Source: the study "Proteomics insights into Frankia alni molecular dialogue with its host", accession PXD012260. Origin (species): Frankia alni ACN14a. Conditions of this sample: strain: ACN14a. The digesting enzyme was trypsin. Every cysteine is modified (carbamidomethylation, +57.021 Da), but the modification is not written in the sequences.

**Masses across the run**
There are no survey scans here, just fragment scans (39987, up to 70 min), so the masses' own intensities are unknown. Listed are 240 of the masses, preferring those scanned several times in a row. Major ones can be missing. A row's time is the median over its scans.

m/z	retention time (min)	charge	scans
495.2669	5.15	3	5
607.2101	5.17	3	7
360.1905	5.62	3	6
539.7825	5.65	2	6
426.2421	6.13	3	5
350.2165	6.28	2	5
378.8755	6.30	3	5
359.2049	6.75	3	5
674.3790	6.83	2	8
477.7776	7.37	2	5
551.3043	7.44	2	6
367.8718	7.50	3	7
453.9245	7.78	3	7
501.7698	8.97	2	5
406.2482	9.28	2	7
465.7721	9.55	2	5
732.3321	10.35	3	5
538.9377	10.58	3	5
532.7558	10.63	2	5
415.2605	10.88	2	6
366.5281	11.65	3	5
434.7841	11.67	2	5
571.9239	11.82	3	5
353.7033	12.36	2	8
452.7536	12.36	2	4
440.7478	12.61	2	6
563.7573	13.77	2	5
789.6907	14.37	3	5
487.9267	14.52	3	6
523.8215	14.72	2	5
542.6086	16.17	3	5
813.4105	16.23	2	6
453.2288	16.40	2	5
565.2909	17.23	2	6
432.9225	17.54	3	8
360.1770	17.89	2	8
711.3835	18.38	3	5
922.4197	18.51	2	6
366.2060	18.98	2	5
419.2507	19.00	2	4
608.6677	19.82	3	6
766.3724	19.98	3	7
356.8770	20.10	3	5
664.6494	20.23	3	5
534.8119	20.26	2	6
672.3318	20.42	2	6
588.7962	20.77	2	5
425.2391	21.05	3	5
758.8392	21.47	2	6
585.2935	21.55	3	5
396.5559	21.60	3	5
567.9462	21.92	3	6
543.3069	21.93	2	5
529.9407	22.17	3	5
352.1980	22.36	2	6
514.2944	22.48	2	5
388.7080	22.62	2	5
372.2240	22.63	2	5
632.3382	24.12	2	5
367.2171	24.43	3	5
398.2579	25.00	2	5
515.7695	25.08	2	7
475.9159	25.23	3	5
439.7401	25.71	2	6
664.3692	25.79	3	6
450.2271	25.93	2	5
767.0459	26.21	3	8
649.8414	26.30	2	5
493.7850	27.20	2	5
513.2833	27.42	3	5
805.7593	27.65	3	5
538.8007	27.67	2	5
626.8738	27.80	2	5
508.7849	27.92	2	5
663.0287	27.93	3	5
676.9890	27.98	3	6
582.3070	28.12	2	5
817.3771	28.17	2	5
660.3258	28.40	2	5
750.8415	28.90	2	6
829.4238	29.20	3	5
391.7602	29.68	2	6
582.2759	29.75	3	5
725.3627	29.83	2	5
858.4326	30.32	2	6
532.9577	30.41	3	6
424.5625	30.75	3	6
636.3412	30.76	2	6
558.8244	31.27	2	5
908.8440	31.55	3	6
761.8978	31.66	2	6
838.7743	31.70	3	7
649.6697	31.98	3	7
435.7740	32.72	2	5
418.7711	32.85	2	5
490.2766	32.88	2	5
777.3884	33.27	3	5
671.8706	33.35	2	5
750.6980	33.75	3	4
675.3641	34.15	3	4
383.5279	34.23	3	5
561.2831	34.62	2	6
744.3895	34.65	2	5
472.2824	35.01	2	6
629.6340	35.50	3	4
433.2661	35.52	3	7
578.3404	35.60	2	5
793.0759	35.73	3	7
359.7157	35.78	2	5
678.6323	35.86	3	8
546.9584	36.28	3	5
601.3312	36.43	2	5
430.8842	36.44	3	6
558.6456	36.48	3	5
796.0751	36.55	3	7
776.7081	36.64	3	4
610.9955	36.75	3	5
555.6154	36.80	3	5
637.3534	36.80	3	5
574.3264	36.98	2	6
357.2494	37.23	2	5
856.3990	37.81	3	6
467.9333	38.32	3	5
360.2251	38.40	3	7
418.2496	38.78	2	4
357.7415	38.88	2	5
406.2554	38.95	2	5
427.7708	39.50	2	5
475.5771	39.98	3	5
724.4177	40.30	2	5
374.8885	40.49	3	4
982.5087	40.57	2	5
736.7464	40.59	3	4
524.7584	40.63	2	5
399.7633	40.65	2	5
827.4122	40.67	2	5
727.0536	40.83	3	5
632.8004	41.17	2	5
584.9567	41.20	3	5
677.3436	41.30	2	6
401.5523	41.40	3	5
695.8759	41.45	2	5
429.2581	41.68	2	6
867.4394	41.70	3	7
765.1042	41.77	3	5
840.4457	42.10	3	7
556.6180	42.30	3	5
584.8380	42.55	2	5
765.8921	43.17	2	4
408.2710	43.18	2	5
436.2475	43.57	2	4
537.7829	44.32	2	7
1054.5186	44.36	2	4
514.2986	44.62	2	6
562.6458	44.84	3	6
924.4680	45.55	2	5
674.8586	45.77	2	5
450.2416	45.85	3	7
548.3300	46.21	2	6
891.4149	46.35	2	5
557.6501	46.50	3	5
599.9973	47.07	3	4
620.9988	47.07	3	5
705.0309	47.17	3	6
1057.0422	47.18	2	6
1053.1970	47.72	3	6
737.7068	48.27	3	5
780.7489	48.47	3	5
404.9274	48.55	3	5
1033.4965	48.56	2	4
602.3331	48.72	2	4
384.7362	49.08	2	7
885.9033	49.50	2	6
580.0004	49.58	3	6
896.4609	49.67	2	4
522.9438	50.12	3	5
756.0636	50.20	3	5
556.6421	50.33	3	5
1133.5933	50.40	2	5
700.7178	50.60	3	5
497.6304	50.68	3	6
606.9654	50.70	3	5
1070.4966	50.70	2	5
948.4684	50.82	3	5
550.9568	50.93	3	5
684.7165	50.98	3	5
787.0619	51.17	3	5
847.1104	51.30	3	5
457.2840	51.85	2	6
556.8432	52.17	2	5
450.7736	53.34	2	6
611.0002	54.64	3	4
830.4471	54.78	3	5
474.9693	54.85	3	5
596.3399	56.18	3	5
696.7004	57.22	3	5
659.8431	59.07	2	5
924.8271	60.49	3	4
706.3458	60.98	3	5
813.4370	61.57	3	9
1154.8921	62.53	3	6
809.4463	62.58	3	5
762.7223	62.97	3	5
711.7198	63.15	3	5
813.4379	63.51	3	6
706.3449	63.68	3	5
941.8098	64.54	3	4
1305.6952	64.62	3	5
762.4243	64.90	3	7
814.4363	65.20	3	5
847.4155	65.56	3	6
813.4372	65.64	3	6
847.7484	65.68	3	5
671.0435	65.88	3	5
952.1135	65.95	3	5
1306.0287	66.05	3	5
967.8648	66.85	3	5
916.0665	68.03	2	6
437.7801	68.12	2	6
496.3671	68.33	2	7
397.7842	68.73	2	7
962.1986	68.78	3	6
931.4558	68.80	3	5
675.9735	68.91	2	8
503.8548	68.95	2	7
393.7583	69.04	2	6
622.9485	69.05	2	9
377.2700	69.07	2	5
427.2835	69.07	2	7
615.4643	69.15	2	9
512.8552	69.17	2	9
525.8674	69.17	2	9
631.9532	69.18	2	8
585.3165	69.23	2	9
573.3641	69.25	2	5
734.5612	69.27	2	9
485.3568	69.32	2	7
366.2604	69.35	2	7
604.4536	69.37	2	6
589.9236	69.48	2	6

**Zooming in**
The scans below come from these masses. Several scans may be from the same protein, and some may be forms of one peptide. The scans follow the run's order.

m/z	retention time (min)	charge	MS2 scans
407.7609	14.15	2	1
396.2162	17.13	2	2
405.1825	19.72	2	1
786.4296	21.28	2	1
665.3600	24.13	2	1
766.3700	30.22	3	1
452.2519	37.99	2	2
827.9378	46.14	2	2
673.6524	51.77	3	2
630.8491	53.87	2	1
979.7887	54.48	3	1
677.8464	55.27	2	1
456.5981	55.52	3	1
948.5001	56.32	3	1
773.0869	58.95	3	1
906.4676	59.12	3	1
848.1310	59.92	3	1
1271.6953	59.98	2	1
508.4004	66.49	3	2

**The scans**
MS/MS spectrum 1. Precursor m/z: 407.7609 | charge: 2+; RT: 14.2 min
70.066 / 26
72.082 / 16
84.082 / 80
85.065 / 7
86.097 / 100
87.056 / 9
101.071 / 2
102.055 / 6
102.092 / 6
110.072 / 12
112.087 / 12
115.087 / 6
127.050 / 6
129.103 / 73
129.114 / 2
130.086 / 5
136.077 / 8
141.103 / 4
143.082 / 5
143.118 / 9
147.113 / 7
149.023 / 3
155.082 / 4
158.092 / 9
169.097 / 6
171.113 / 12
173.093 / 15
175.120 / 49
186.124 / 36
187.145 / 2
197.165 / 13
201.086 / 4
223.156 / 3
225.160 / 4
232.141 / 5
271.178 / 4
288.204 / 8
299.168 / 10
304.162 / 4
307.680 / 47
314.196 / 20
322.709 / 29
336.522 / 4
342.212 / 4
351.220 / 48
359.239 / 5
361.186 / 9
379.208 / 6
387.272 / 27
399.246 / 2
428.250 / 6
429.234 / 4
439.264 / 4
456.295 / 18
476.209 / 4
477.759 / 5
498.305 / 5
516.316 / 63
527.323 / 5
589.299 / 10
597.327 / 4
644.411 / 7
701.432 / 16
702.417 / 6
Candidate sequences:
- LGKEVIR: 99%
Source protein: 3-hydroxybutyryl-CoA dehydrogenase (Beta-hydroxybutyryl-CoA dehydrogenase) (BHBD) (FRAAL1983, Q0RPA0)
Fragment annotation: y1 = 175.120, y2 = 288.204, y3 = 387.272, y4 = 516.316, y5 = 644.411, y5^2 = 322.709, y6 = 701.432, y6^2 = 351.220, b2 = 171.113, b4 = 428.250, b5 = 527.323, y1-17 = 158.092, y2-17 = 271.178, y4-18 = 498.305, y5-17^2 = 314.196, y6-18^2 = 342.212, a2 = 143.118, precursor-17^2 = 399.246, internal GK = 186.124, imm V = 72.082, imm K-17 = 84.082, imm L/I = 86.097, imm E = 102.055, imm R-17 = 112.087, imm R = 129.114

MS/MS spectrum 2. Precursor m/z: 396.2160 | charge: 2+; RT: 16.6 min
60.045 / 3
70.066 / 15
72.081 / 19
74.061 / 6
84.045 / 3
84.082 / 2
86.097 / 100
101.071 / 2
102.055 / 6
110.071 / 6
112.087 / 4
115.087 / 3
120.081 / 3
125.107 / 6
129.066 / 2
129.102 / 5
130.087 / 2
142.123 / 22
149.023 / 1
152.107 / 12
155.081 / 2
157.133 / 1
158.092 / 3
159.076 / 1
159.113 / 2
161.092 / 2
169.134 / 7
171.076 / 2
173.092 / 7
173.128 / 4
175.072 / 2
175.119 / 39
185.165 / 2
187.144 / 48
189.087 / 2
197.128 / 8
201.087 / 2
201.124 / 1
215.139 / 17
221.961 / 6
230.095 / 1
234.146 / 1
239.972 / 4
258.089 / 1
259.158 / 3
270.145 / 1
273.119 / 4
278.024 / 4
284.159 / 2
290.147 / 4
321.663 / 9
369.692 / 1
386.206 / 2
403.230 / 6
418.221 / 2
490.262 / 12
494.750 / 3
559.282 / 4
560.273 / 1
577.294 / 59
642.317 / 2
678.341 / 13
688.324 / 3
Candidate sequences:
- LTSSLDR: 99%
Source protein: 3-hydroxybutyryl-CoA dehydrogenase (Beta-hydroxybutyryl-CoA dehydrogenase) (BHBD) (FRAAL1983, Q0RPA0)
Fragment annotation: y1 = 175.119, y2 = 290.147, y3 = 403.230, y4 = 490.262, y5 = 577.294, y6 = 678.341, b2 = 215.139, y1-17 = 158.092, y2-17 = 273.119, y3-17 = 386.206, y5-18 = 559.282, y5-17 = 560.273, b2-18 = 197.128, b3-18 = 284.159, a2 = 187.144, internal TS-28 = 161.092, internal TS-18 = 171.076, internal SL-28 = 173.128, internal SS = 175.072, internal TS = 189.087, internal SL = 201.124, imm S = 60.045, imm T = 74.061, imm L/I = 86.097, imm R-17 = 112.087

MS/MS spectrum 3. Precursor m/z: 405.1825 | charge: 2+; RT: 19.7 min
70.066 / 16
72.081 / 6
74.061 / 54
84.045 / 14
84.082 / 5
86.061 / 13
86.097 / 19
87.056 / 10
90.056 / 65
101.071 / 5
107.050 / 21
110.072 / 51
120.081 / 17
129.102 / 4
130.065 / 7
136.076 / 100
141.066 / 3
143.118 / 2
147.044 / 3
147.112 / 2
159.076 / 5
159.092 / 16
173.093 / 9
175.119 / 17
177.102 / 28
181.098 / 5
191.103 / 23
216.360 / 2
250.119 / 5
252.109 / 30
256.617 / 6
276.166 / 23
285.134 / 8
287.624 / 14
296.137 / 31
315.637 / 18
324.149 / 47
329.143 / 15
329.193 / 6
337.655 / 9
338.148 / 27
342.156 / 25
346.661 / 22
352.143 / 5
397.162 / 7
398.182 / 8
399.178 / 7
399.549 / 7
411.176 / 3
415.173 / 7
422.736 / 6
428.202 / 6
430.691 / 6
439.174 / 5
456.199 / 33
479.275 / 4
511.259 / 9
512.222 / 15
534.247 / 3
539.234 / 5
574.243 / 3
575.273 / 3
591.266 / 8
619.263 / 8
Candidate sequences:
- GFHNYTA: 95%
Source protein: 3-hydroxybutyryl-CoA dehydrogenase (Beta-hydroxybutyryl-CoA dehydrogenase) (BHBD) (FRAAL1983, Q0RPA0)
Fragment annotation: y1 = 90.056, y2 = 191.103, b3 = 342.156, b4 = 456.199, b5 = 619.263, y2-18 = 173.093, b3-18 = 324.149, b4-17 = 439.174, b6-17^2 = 352.143, a2 = 177.102, a4 = 428.202, a5 = 591.266, internal HN = 252.109, internal FH = 285.134, internal FHN = 399.178, internal HNY = 415.173, imm T = 74.061, imm N = 87.056, imm H = 110.072, imm F = 120.081, imm Y = 136.076

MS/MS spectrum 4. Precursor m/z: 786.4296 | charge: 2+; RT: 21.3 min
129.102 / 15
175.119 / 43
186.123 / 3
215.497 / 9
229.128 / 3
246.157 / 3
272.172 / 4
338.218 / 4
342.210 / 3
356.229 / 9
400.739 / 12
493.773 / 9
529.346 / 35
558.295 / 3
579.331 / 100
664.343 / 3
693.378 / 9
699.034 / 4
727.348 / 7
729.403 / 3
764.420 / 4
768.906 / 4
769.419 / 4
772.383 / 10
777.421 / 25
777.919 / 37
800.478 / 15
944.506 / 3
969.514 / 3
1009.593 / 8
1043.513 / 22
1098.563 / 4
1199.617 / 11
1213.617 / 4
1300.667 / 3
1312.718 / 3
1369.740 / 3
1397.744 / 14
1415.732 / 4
Candidate sequences:
- GGKLTEADRDAVLAR: 99%
Source protein: 3-hydroxybutyryl-CoA dehydrogenase (Beta-hydroxybutyryl-CoA dehydrogenase) (BHBD) (FRAAL1983, Q0RPA0)
Fragment annotation: y1 = 175.119, y2 = 246.157, y5 = 529.346, y7 = 800.478, y7^2 = 400.739, y9^2 = 493.773, y10^2 = 558.295, y13^2 = 729.403, b4 = 356.229, b8 = 772.383, b10 = 1043.513, b12 = 1213.617, b14 = 1397.744, y2-17 = 229.128, y3-17 = 342.210, y9-17 = 969.514, y10-17 = 1098.563, b4-18 = 338.218, a14 = 1369.740, precursor-18^2 = 777.421, precursor-17^2 = 777.919, internal GK = 186.123

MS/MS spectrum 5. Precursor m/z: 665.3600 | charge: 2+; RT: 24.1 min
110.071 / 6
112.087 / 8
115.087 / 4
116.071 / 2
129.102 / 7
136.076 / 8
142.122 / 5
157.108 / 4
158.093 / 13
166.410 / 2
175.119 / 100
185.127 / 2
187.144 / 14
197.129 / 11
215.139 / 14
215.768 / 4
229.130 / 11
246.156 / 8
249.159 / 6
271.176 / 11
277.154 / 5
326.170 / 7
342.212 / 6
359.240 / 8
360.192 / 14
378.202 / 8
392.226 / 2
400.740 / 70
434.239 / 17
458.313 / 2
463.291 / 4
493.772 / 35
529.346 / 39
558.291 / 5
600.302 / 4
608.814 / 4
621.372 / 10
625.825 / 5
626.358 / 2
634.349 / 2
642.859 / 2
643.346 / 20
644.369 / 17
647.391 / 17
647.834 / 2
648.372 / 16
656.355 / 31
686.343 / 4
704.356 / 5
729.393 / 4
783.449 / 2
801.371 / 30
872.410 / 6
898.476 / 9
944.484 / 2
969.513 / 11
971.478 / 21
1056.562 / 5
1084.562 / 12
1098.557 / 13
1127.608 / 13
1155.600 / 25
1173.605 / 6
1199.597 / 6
Relative to scan 4, the neutral mass is about 242.14 Da lighter. Recurring here: that scan's y1, y2, y5, y7^2, y9^2 and y10^2. Moved by the same mass: scan 4's b10 to 801.371 (b7 here), b12 to 971.478 (b9 here), b14 to 1155.600 (b11 here).
Candidate sequences:
- LTEADRDAVLAR: 99%
Source protein: 3-hydroxybutyryl-CoA dehydrogenase (Beta-hydroxybutyryl-CoA dehydrogenase) (BHBD) (FRAAL1983, Q0RPA0)
Fragment annotation: y1 = 175.119, y2 = 246.156, y3 = 359.240, y5 = 529.346, y6 = 644.369, y7^2 = 400.740, y9^2 = 493.772, y10^2 = 558.291, y11^2 = 608.814, b2 = 215.139, b6 = 686.343, b7 = 801.371, b8 = 872.410, b9 = 971.478, b10 = 1084.562, b11 = 1155.600, y1-18 = 157.108, y1-17 = 158.093, y2-17 = 229.130, y3-17 = 342.212, y6-18 = 626.358, y7-17 = 783.449, y7-17^2 = 392.226, y8-17 = 898.476, y9-17 = 969.513, y10-17 = 1098.557, y11-17 = 1199.597, y11-17^2 = 600.302, b2-18 = 197.129, b3-18 = 326.170, a2 = 187.144, a10 = 1056.562, a11 = 1127.608, precursor-18^2 = 656.355, internal LA = 185.127, imm R-17 = 112.087

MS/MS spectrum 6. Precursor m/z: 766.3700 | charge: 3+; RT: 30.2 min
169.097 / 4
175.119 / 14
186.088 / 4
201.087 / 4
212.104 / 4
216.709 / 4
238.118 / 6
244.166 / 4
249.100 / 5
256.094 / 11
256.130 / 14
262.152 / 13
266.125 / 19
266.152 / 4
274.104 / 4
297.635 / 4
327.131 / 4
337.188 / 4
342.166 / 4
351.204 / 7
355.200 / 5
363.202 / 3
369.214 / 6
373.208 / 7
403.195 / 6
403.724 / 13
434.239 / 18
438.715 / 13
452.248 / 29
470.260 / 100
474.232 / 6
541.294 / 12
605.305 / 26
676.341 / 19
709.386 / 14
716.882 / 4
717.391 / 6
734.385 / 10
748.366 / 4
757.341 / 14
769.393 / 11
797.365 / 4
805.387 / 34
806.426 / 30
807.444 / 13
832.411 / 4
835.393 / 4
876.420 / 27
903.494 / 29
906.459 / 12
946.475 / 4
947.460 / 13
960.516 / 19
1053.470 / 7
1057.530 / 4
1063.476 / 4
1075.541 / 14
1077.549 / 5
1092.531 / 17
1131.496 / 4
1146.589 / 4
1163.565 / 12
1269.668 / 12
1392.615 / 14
Candidate sequences: not identified

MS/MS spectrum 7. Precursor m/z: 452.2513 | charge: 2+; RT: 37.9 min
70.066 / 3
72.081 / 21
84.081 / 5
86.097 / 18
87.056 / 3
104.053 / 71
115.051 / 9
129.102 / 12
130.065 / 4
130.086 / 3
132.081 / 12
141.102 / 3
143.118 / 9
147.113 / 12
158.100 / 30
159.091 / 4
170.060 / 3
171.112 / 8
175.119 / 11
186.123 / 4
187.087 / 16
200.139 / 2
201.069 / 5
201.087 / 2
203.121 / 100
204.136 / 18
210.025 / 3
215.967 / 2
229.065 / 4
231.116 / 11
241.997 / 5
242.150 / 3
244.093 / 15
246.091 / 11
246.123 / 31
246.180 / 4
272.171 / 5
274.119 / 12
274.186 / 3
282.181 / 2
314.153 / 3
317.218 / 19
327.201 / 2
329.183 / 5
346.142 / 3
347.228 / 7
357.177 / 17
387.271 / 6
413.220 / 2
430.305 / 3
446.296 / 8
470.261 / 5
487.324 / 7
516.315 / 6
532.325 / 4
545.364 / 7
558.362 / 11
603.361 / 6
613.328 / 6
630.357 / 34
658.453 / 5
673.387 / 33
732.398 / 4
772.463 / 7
Candidate sequences:
- MVDAGLLGK: 99%
Source protein: 3-hydroxybutyryl-CoA dehydrogenase (Beta-hydroxybutyryl-CoA dehydrogenase) (BHBD) (FRAAL1983, Q0RPA0)
Fragment annotation: y1 = 147.113, y2 = 204.136, y3 = 317.218, y4 = 430.305, y5 = 487.324, y6 = 558.362, y7 = 673.387, y8 = 772.463, b2 = 231.116, b3 = 346.142, y1-18 = 129.102, y1-17 = 130.086, y2-18 = 186.123, a2 = 203.121, internal GL-28 = 143.118, internal GL = 171.112, internal AGL = 242.150, internal DAG = 244.093, internal DAGL = 357.177, imm V = 72.081, imm K-17 = 84.081, imm L/I = 86.097, imm M = 104.053
Another precursor seems to contribute: MNIVVTVK, 2+, precursor 452.27. Ions: b2 = 246.091, y2 = 246.180, y3 = 347.228, y4 = 446.296, y5 = 545.364, y6 = 658.453

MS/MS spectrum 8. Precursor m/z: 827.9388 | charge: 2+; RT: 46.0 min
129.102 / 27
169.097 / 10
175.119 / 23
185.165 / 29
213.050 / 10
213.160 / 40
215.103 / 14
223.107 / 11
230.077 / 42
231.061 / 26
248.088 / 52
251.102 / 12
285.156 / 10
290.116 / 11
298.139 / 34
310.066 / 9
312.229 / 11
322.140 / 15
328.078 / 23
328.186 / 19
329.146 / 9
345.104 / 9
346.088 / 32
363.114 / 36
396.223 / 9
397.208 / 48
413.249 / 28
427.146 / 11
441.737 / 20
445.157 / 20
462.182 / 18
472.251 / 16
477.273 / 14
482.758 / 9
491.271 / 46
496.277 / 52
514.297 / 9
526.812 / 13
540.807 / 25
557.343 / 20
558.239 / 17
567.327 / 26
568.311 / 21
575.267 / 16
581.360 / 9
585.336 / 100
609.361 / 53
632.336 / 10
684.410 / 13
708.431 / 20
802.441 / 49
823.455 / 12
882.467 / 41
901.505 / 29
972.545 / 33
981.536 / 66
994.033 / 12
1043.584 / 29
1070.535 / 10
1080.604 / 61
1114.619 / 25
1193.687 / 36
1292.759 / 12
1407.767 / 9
Candidate sequences:
- ATKGNIPAEVVLVDND: 99%
Source protein: Organic hydroperoxide resistance protein (Partial) (FRAAL0026, Q0RUN0)
Fragment annotation: y2 = 248.088, y3 = 363.114, y4 = 462.182, y5 = 575.267, y10 = 1070.535, b5 = 472.251, b6 = 585.336, b9 = 882.467, b9^2 = 441.737, b10 = 981.536, b10^2 = 491.271, b11 = 1080.604, b11^2 = 540.807, b12 = 1193.687, b13 = 1292.759, y2-18 = 230.077, y2-17 = 231.061, y3-18 = 345.104, y3-17 = 346.088, y4-17 = 445.157, y5-17 = 558.239, b6-18 = 567.327, b6-17 = 568.311, b10-17^2 = 482.758, a6 = 557.343, internal PA = 169.097, internal VL-28 = 185.165, internal VL = 213.160, internal VD = 215.103, internal GNI = 285.156, internal PAE = 298.139, internal VVL = 312.229, internal EVV = 328.186, internal VDN = 329.146, internal NIPA = 396.223, internal PAEV = 397.208, internal KGNI = 413.249, internal PAEVV = 496.277, internal PAEVVL = 609.361

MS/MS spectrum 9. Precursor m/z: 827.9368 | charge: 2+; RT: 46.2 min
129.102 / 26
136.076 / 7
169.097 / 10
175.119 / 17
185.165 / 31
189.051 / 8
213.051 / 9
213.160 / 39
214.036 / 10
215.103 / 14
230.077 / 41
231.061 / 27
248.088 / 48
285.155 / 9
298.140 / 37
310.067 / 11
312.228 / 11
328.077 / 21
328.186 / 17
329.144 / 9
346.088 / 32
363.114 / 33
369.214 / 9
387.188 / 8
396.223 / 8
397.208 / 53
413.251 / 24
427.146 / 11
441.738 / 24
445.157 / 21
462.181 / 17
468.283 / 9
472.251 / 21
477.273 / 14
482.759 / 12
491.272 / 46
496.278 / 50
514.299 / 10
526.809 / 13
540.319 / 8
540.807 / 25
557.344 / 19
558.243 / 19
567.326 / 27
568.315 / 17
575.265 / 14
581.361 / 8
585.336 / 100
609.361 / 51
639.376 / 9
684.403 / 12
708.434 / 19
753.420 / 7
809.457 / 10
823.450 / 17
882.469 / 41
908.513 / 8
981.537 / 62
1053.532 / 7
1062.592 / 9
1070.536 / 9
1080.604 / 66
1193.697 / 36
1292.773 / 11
Same precursor as scan 8 and at about the same time. Shared peaks include scan 8's b11, b11^2, b12, y2, y3, y4, y5 and y10.
Candidate sequences:
- ATKGNIPAEVVLVDND: 99%
Source protein: Organic hydroperoxide resistance protein (Partial) (FRAAL0026, Q0RUN0)
Fragment annotation: y2 = 248.088, y3 = 363.114, y4 = 462.181, y5 = 575.265, y10 = 1070.536, b5 = 472.251, b6 = 585.336, b8 = 753.420, b9 = 882.469, b9^2 = 441.738, b10 = 981.537, b10^2 = 491.272, b11 = 1080.604, b11^2 = 540.807, b12 = 1193.697, y2-18 = 230.077, y2-17 = 231.061, y3-17 = 346.088, y4-17 = 445.157, y5-17 = 558.243, b6-18 = 567.326, b6-17 = 568.315, b10-17^2 = 482.759, b11-18 = 1062.592, a6 = 557.344, internal PA = 169.097, internal VL-28 = 185.165, internal VL = 213.160, internal VD = 215.103, internal GNI = 285.155, internal PAE = 298.140, internal VVL = 312.228, internal EVV = 328.186, internal VDN = 329.144, internal NIPA = 396.223, internal PAEV = 397.208, internal KGNI = 413.251, internal PAEVV = 496.278, internal PAEVVL = 609.361

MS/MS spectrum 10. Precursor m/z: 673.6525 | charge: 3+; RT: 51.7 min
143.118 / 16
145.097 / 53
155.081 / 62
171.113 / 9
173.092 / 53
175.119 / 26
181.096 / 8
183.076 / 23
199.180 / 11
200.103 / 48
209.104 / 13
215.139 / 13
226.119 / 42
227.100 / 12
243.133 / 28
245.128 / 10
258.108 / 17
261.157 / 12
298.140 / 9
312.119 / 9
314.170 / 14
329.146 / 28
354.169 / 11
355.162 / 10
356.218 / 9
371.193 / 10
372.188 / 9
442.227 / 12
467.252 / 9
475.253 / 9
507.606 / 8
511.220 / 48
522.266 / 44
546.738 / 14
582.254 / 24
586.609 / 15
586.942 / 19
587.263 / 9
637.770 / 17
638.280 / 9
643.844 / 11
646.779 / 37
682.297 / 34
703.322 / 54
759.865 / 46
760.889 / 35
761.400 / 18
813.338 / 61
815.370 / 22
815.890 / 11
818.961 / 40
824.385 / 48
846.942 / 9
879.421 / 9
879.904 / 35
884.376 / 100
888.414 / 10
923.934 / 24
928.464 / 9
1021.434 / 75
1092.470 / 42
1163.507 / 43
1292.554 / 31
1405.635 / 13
Candidate sequences:
- ATAQELLEAAHAMCPYSR: 99%
Source protein: Organic hydroperoxide resistance protein (Partial) (FRAAL0026, Q0RUN0)
Fragment annotation: y1 = 175.119, y4 = 522.266, y5 = 682.297, y6 = 813.338, y7 = 884.376, y8 = 1021.434, y8^2 = 511.220, y9 = 1092.470, y9^2 = 546.738, y10 = 1163.507, y10^2 = 582.254, y11 = 1292.554, y11^2 = 646.779, y12 = 1405.635, y12^2 = 703.322, y13^2 = 759.865, y14^2 = 824.385, y15^2 = 888.414, y16^2 = 923.934, b2 = 173.092, b4 = 372.188, y11-18^2 = 637.770, y15-17^2 = 879.904, b2-18 = 155.081, b3-18 = 226.119, b4-17 = 355.162, a2 = 145.097, internal AQ = 200.103, internal AH = 209.104, internal EL-28 = 215.139, internal EL = 243.133, internal QE = 258.108, internal LEA = 314.170, internal AQE = 329.146, internal ELL = 356.218, internal QEL = 371.193, internal AQEL = 442.227

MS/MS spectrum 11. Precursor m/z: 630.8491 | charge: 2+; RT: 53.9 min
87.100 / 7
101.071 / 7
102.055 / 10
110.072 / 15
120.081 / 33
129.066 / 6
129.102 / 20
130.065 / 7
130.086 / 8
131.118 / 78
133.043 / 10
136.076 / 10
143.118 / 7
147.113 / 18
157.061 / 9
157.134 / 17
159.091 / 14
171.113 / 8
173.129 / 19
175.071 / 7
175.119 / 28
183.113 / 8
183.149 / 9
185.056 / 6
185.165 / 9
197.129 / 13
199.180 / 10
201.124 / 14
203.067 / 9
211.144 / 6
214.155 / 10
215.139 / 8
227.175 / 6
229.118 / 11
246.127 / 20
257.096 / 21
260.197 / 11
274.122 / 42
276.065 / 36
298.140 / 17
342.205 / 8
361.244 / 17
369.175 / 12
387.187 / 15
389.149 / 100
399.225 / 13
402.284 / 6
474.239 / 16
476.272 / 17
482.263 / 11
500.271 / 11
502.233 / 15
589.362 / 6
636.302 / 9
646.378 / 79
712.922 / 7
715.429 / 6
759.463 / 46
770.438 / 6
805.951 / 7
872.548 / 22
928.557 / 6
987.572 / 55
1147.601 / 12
Candidate sequences:
- LCDLIGLDTIK: 99%
Source protein: 3-hydroxybutyryl-CoA dehydrogenase (Beta-hydroxybutyryl-CoA dehydrogenase) (BHBD) (FRAAL1983, Q0RPA0)
Fragment annotation: y1 = 147.113, y2 = 260.197, y3 = 361.244, y4 = 476.272, y5 = 589.362, y6 = 646.378, y7 = 759.463, y8 = 872.548, y9 = 987.572, y10 = 1147.601, b2 = 274.122, b3 = 389.149, b4 = 502.233, y1-18 = 129.102, y1-17 = 130.086, a2 = 246.127, a4 = 474.239, internal IG-28 = 143.118, internal IG = 171.113, internal TI-18 = 197.129, internal LI-28 = 199.180, internal DL-28 = 201.124, internal TI = 215.139, internal LI = 227.175, internal DL = 229.118, internal CD = 276.065, internal DLI = 342.205, internal GLDT = 387.187, internal DLIG = 399.225, imm C(cam) = 133.043

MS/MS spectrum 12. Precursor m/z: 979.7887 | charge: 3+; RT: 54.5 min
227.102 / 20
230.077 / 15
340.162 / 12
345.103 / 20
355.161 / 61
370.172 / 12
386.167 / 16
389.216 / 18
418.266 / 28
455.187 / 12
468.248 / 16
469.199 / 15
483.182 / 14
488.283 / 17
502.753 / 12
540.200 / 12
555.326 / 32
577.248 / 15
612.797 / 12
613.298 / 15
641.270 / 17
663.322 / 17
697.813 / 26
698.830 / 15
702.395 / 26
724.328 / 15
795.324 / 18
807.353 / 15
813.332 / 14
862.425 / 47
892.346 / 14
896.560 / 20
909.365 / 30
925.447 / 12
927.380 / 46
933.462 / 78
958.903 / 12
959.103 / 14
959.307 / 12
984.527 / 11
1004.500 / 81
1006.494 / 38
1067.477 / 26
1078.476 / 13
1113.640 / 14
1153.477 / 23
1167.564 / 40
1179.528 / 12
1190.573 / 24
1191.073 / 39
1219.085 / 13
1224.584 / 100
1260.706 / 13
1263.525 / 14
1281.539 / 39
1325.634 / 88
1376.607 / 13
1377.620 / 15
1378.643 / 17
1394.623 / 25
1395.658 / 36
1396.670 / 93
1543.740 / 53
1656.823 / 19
Candidate sequences:
- GVGGDDGPGTNPEQLFATGYAACFHSALK: 99%
Source protein: Organic hydroperoxide resistance protein (Partial) (FRAAL0026, Q0RUN0)
Fragment annotation: y4 = 418.266, y5 = 555.326, y6 = 702.395, y7 = 862.425, y8 = 933.462, y9 = 1004.500, y9^2 = 502.753, y10 = 1167.564, y11 = 1224.584, y11^2 = 612.797, y12 = 1325.634, y12^2 = 663.322, y13 = 1396.670, y14 = 1543.740, y15 = 1656.823, y22^2 = 1190.573, y23^2 = 1219.085, b5 = 386.167, b10 = 813.332, b11 = 927.380, b13 = 1153.477, b14 = 1281.539, b15 = 1394.623, b6-18 = 483.182, b7-18 = 540.200, b10-18 = 795.324, b11-18 = 909.365, b14-18 = 1263.525, b15-18 = 1376.607, internal PE = 227.102, internal GGD = 230.077, internal GGDD = 345.103, internal PEQ = 355.161, internal PGTN = 370.172, internal QLF = 389.216, internal PEQL = 468.248, y11^2 M+1 = 613.298, y22^2 M+1 = 1191.073, b15-18 M+1 = 1377.620

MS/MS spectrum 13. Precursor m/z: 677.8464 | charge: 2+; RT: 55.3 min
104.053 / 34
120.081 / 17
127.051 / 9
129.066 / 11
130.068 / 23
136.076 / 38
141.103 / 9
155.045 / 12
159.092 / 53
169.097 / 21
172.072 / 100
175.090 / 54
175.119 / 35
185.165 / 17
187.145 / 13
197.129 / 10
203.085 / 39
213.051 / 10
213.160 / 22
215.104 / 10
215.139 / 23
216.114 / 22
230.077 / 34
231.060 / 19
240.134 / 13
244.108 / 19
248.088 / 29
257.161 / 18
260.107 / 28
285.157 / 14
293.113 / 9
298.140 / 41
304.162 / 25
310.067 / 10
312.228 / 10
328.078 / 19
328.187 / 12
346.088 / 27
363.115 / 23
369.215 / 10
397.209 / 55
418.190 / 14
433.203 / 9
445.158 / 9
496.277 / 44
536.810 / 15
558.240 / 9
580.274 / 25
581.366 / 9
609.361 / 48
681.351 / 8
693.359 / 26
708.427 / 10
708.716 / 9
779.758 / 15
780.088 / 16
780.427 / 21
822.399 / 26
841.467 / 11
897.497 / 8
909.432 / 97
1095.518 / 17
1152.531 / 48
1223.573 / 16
Against scan 9, this peptide measures about 300.18 Da lighter. Shared peaks include scan 9's y2 and y3. Moved by the same mass: scan 9's b5 to 172.072 (b2 here), b6 to 285.157 (b3 here), b10 to 681.351 (b7 here), b11 to 780.427 (b8 here).
Candidate sequences:
- GNIPAEVVLVDND: 99%
Source protein: Organic hydroperoxide resistance protein (Partial) (FRAAL0026, Q0RUN0)
Fragment annotation: y2 = 248.088, y3 = 363.115, b2 = 172.072, b3 = 285.157, b7 = 681.351, b8 = 780.427, y2-18 = 230.077, y2-17 = 231.060, y3-17 = 346.088, y4-17 = 445.158, y5-17 = 558.240, b2-17 = 155.045, a3 = 257.161, internal PAE = 298.140, internal VVL = 312.228, internal EVV = 328.187, internal PAEV = 397.209, internal PAEVV = 496.277, internal PAEVVL = 609.361
Another precursor seems to contribute: MAGWSELFEER, 2+, precursor 677.81. Ions: y1 = 175.119, b2 = 203.085, b3 = 260.107, y2 = 304.162, y3 = 433.203, y4 = 580.274, y5 = 693.359, y6 = 822.399, y7 = 909.432, y8 = 1095.518, y9 = 1152.531, y10 = 1223.573

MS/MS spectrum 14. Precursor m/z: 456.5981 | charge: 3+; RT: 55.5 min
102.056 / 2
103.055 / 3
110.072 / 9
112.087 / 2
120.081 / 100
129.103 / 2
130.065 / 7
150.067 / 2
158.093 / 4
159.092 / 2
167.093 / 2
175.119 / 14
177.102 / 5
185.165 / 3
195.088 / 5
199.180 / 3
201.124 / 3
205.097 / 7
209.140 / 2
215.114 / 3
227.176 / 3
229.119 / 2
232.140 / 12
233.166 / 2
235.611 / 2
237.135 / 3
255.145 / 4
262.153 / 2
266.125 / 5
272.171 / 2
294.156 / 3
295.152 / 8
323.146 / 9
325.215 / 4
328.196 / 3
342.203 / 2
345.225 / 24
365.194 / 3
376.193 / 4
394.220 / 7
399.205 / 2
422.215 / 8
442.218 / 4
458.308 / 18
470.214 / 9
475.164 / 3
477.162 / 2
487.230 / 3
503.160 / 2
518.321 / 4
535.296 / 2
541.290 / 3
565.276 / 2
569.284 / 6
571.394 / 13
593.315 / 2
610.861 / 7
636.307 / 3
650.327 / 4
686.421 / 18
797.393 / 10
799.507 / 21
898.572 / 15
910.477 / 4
Candidate sequences:
- FGAGHVIDILLGR: 99%
Source protein: DNA helicase RecQ (recQ, Q0RPR1)
Fragment annotation: y1 = 175.119, y2 = 232.140, y3 = 345.225, y4 = 458.308, y5 = 571.394, y6 = 686.421, y7 = 799.507, y8 = 898.572, y9^2 = 518.321, y12^2 = 610.861, b2 = 205.097, b5 = 470.214, b5^2 = 235.611, b6 = 569.284, b8 = 797.393, b8^2 = 399.205, b9 = 910.477, y1-17 = 158.093, y2-17 = 215.114, y3-17 = 328.196, a2 = 177.102, a5 = 442.218, a6 = 541.290, internal GH-28 = 167.093, internal GH = 195.088, internal IL-28 = 199.180, internal ID-28 = 201.124, internal HV-28 = 209.140, internal IL = 227.176, internal ID = 229.119, internal HV = 237.135, internal AGH = 266.125, internal GHV = 294.156, internal GAGH = 323.146, internal IDI = 342.203, internal AGHV = 365.194, imm H = 110.072, imm R-17 = 112.087, imm F = 120.081

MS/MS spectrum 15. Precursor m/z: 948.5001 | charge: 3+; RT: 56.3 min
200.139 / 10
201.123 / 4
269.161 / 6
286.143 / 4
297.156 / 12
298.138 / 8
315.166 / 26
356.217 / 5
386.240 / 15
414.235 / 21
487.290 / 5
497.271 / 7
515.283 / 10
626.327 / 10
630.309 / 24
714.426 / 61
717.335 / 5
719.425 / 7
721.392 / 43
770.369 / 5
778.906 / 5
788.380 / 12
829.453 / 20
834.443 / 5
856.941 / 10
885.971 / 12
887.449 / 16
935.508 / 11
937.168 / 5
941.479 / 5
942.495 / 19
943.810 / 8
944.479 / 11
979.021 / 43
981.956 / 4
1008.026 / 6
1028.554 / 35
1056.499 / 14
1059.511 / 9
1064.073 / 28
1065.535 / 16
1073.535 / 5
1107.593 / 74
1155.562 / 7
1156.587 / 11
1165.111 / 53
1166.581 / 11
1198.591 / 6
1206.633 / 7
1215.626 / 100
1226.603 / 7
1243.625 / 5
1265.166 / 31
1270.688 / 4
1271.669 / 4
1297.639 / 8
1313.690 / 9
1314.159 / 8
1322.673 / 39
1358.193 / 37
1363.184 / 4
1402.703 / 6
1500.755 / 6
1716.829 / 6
Candidate sequences:
- KADVTDSAVSVTIDLIRDDDGAIGLGAR: 99%
Source protein: Organic hydroperoxide resistance protein (Partial) (FRAAL0026, Q0RUN0)
Fragment annotation: y8 = 714.426, y9 = 829.453, y10 = 944.479, y11 = 1059.511, y14^2 = 721.392, y15^2 = 778.906, y17^2 = 885.971, y18^2 = 935.508, y19^2 = 979.021, y20^2 = 1028.554, y21^2 = 1064.073, y22^2 = 1107.593, y23^2 = 1165.111, y25^2 = 1265.166, y26^2 = 1322.673, y27^2 = 1358.193, b2 = 200.139, b3 = 315.166, b4 = 414.235, b5 = 515.283, b6 = 630.309, b7 = 717.335, b8 = 788.380, b9 = 887.449, b14 = 1402.703, b19^2 = 1008.026, b20^2 = 1065.535, y12-17 = 1198.591, y24-18^2 = 1206.633, y26-17^2 = 1314.159, b3-18 = 297.156, b3-17 = 298.138, b5-18 = 497.271, b8-18 = 770.369, b12-18 = 1156.587, a4 = 386.240, a5 = 487.290, precursor-18^3 = 942.495, internal VT = 201.123

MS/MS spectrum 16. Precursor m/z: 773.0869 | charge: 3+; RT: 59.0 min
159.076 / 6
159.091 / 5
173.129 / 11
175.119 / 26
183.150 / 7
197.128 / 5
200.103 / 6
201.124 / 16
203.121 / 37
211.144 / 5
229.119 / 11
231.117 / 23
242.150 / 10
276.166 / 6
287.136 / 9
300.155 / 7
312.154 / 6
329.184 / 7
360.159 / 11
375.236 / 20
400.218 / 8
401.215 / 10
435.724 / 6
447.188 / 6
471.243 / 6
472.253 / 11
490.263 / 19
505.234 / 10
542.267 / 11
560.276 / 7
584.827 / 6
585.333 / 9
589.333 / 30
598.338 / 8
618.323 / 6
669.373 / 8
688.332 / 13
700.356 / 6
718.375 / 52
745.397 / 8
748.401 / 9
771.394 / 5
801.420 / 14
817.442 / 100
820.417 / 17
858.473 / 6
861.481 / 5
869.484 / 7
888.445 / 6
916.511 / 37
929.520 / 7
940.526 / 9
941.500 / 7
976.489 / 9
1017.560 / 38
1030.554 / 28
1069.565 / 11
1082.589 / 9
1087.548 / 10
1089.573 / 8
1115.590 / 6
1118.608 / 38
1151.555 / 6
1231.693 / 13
Candidate sequences:
- RAVEAAFLAGELDLLYLAPER: 90%
Source protein: DNA helicase RecQ (recQ, Q0RPR1)
Fragment annotation: y1 = 175.119, y3 = 401.215, y4 = 472.253, y5 = 585.333, y6 = 748.401, y7 = 861.481, y9 = 1089.573, b6 = 598.338, b7 = 745.397, b8 = 858.473, b9 = 929.520, b11 = 1115.590, y2-17 = 287.136
Another precursor seems to contribute: MLDHIGVQAADVEASLAFYLR, 3+, precursor 773.73. Ions: b3 = 360.159, y5 = 669.373, y7 = 869.484, y8 = 940.526, y9 = 1069.565, b11 = 1151.555

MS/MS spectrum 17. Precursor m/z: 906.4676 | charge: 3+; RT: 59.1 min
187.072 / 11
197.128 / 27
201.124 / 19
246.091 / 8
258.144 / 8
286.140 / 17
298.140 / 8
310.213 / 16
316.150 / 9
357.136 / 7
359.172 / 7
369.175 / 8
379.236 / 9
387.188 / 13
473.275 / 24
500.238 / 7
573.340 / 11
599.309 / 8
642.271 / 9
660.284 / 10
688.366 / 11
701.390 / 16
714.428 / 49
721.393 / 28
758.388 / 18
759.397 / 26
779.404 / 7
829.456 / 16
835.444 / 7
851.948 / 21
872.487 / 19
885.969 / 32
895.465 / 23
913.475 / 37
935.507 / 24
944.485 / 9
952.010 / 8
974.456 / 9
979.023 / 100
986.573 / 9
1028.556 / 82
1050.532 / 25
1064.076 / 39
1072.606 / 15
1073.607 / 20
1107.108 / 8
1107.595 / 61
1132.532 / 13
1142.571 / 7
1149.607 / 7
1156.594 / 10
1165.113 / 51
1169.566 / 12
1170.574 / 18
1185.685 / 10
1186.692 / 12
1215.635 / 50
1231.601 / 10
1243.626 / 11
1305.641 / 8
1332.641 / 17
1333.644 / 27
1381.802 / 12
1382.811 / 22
Candidate sequences:
- ADVTDSAVSVTIDLIRDDDGAIGLGAR selected as M+2: 99%
Source protein: Organic hydroperoxide resistance protein (Partial) (FRAAL0026, Q0RUN0)
Fragment annotation: y8 = 714.428, y9 = 829.456, y10 = 944.485, y14^2 = 721.393, y16^2 = 835.444, y17^2 = 885.969, y18^2 = 935.507, y19^2 = 979.023, y20^2 = 1028.556, y21^2 = 1064.076, y22^2 = 1107.595, y23^2 = 1165.113, y24^2 = 1215.635, b2 = 187.072, b3 = 286.140, b4 = 387.188, b7 = 660.284, y12-18^2 = 599.309, y23-17^2 = 1156.594, b4-18 = 369.175, b7-18 = 642.271, a3 = 258.144, internal VT = 201.124, internal DVT-18 = 298.140, internal DVT = 316.150

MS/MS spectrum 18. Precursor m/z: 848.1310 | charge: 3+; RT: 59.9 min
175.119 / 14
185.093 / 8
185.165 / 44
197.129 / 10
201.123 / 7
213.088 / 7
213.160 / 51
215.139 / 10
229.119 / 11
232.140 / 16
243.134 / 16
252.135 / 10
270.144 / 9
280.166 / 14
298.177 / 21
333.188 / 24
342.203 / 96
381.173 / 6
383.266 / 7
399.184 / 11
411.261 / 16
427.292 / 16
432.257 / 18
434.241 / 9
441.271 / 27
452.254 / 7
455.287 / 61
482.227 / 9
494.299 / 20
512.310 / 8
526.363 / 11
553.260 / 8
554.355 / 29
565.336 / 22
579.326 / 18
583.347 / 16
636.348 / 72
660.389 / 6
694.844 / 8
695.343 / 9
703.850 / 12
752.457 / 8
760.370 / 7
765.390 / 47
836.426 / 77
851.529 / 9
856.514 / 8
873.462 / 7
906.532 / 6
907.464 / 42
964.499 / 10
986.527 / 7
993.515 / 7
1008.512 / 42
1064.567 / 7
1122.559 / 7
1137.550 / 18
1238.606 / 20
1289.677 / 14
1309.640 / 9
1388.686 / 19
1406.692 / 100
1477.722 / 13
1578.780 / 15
Candidate sequences:
- LVEIVPSLLTAPATETAAEGFVTGR: 99%
Source protein: 3-hydroxybutyryl-CoA dehydrogenase (Beta-hydroxybutyryl-CoA dehydrogenase) (BHBD) (FRAAL1983, Q0RPA0)
Fragment annotation: y1 = 175.119, y2 = 232.140, y3 = 333.188, y4 = 432.257, y5 = 579.326, y6 = 636.348, y7 = 765.390, y8 = 836.426, y9 = 907.464, y10 = 1008.512, y11 = 1137.550, y12 = 1238.606, y13 = 1309.640, y14 = 1406.692, y14^2 = 703.850, y15 = 1477.722, y16 = 1578.780, b2 = 213.160, b3 = 342.203, b4 = 455.287, b5 = 554.355, b8 = 851.529, y14-18 = 1388.686, y14-18^2 = 694.844, y14-17^2 = 695.343, a2 = 185.165, a4 = 427.292, a5 = 526.363, internal PS = 185.093, internal VP = 197.129, internal SL = 201.123, internal LT = 215.139, internal VE = 229.119, internal EI = 243.134, internal TAP-18 = 252.135, internal TAP = 270.144, internal PSL-18 = 280.166, internal PSL = 298.177, internal PSLL = 411.261, internal VEIV = 441.271, internal PSLLT = 512.310, internal PSLLTA = 583.347

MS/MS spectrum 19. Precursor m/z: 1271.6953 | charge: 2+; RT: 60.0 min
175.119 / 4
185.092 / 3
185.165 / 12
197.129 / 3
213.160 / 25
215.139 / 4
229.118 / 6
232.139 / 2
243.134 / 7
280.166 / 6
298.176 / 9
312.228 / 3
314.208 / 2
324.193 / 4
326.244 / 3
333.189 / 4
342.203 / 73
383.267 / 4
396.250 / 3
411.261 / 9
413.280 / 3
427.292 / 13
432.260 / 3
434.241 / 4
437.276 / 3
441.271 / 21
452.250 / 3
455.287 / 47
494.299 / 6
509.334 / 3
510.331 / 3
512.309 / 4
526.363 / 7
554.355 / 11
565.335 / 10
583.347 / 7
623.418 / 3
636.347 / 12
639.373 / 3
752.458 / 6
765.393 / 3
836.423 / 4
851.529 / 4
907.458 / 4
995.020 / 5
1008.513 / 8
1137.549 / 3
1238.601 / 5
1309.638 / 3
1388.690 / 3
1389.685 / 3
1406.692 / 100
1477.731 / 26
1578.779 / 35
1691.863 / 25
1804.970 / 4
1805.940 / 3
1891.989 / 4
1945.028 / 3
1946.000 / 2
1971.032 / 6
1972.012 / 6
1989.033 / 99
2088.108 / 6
The same neutral mass as scan 18, at another charge and at about the same time. Shared peaks include that scan's y9, y10, y11, y12, y13, y14, y15 and y16.
Candidate sequences:
- LVEIVPSLLTAPATETAAEGFVTGR: 99%
Source protein: 3-hydroxybutyryl-CoA dehydrogenase (Beta-hydroxybutyryl-CoA dehydrogenase) (BHBD) (FRAAL1983, Q0RPA0)
Fragment annotation: y1 = 175.119, y2 = 232.139, y3 = 333.189, y4 = 432.260, y6 = 636.347, y7 = 765.393, y8 = 836.423, y9 = 907.458, y10 = 1008.513, y11 = 1137.549, y12 = 1238.601, y13 = 1309.638, y14 = 1406.692, y15 = 1477.731, y16 = 1578.779, y17 = 1691.863, y19 = 1891.989, y20 = 1989.033, y20^2 = 995.020, y21 = 2088.108, b2 = 213.160, b3 = 342.203, b4 = 455.287, b5 = 554.355, b8 = 851.529, y14-18 = 1388.690, y20-18 = 1971.032, y20-17 = 1972.012, b3-18 = 324.193, b4-18 = 437.276, a2 = 185.165, a3 = 314.208, a4 = 427.292, a5 = 526.363, internal PS = 185.092, internal VP = 197.129, internal LT = 215.139, internal VE = 229.118, internal EI = 243.134, internal PSL-18 = 280.166, internal PSL = 298.176, internal PSLL = 411.261, internal VEIV = 441.271, internal PSLLT = 512.309, internal PSLLTA = 583.347, y14-18 M+1 = 1389.685

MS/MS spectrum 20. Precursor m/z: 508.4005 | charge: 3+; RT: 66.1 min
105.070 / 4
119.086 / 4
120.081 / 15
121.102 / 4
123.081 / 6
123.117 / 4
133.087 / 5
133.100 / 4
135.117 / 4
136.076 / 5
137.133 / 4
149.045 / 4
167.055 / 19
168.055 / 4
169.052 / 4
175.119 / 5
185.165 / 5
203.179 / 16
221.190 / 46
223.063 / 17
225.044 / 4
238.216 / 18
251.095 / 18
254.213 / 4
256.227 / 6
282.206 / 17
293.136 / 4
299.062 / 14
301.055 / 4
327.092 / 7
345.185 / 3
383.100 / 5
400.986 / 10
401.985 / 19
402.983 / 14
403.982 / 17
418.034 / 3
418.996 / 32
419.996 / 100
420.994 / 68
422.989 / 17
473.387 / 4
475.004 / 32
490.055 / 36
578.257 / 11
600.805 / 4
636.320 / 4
Candidate sequences: not identified

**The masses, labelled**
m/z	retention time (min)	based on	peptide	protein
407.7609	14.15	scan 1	LGKEVIR	3-hydroxybutyryl-CoA dehydrogenase (Beta-hydroxybutyryl-CoA dehydrogenase) (BHBD) (Q0RPA0)
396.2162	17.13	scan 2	LTSSLDR	3-hydroxybutyryl-CoA dehydrogenase (Beta-hydroxybutyryl-CoA dehydrogenase) (BHBD) (Q0RPA0)
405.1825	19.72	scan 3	GFHNYTA	3-hydroxybutyryl-CoA dehydrogenase (Beta-hydroxybutyryl-CoA dehydrogenase) (BHBD) (Q0RPA0)
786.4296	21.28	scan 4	GGKLTEADRDAVLAR	3-hydroxybutyryl-CoA dehydrogenase (Beta-hydroxybutyryl-CoA dehydrogenase) (BHBD) (Q0RPA0)
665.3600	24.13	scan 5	LTEADRDAVLAR	3-hydroxybutyryl-CoA dehydrogenase (Beta-hydroxybutyryl-CoA dehydrogenase) (BHBD) (Q0RPA0)
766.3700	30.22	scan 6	not assigned	-
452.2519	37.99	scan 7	MVDAGLLGK	3-hydroxybutyryl-CoA dehydrogenase (Beta-hydroxybutyryl-CoA dehydrogenase) (BHBD) (Q0RPA0)
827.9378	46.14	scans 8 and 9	ATKGNIPAEVVLVDND	Organic hydroperoxide resistance protein (Partial) (Q0RUN0)
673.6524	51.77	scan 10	ATAQELLEAAHAMCPYSR	Organic hydroperoxide resistance protein (Partial) (Q0RUN0)
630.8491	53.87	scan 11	LCDLIGLDTIK	3-hydroxybutyryl-CoA dehydrogenase (Beta-hydroxybutyryl-CoA dehydrogenase) (BHBD) (Q0RPA0)
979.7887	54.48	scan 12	GVGGDDGPGTNPEQLFATGYAACFHSALK	Organic hydroperoxide resistance protein (Partial) (Q0RUN0)
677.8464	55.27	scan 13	GNIPAEVVLVDND	Organic hydroperoxide resistance protein (Partial) (Q0RUN0)
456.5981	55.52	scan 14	FGAGHVIDILLGR	recQ
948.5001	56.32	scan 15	KADVTDSAVSVTIDLIRDDDGAIGLGAR	Organic hydroperoxide resistance protein (Partial) (Q0RUN0)
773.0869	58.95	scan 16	RAVEAAFLAGELDLLYLAPER	recQ
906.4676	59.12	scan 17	ADVTDSAVSVTIDLIRDDDGAIGLGAR selected as M+2	Organic hydroperoxide resistance protein (Partial) (Q0RUN0)
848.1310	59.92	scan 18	LVEIVPSLLTAPATETAAEGFVTGR	3-hydroxybutyryl-CoA dehydrogenase (Beta-hydroxybutyryl-CoA dehydrogenase) (BHBD) (Q0RPA0)
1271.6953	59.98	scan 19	LVEIVPSLLTAPATETAAEGFVTGR	3-hydroxybutyryl-CoA dehydrogenase (Beta-hydroxybutyryl-CoA dehydrogenase) (BHBD) (Q0RPA0)
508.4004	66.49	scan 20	not assigned	-

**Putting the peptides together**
- Scans 1, 2, 3, 4, 5, 7, 11, 18 and 19: 8 peptides of 3-hydroxybutyryl-CoA dehydrogenase (Beta-hydroxybutyryl-CoA dehydrogenase) (BHBD) (FRAAL1983, Q0RPA0). These scans cover residues 79-85, 89-103, 184-215, 266-276, 300-308 and 313-319 of its 319 residues.
- Scans 8, 9, 10, 12, 13, 15 and 17: 6 peptides of Organic hydroperoxide resistance protein (Partial) (FRAAL0026, Q0RUN0). These scans cover residues 10-38, 45-72 and 83-116 of its 116 residues.
- Scans 14 and 16: 2 peptides of DNA helicase RecQ (recQ, Q0RPR1). These scans cover residues 132-152 and 463-475 of its 657 residues.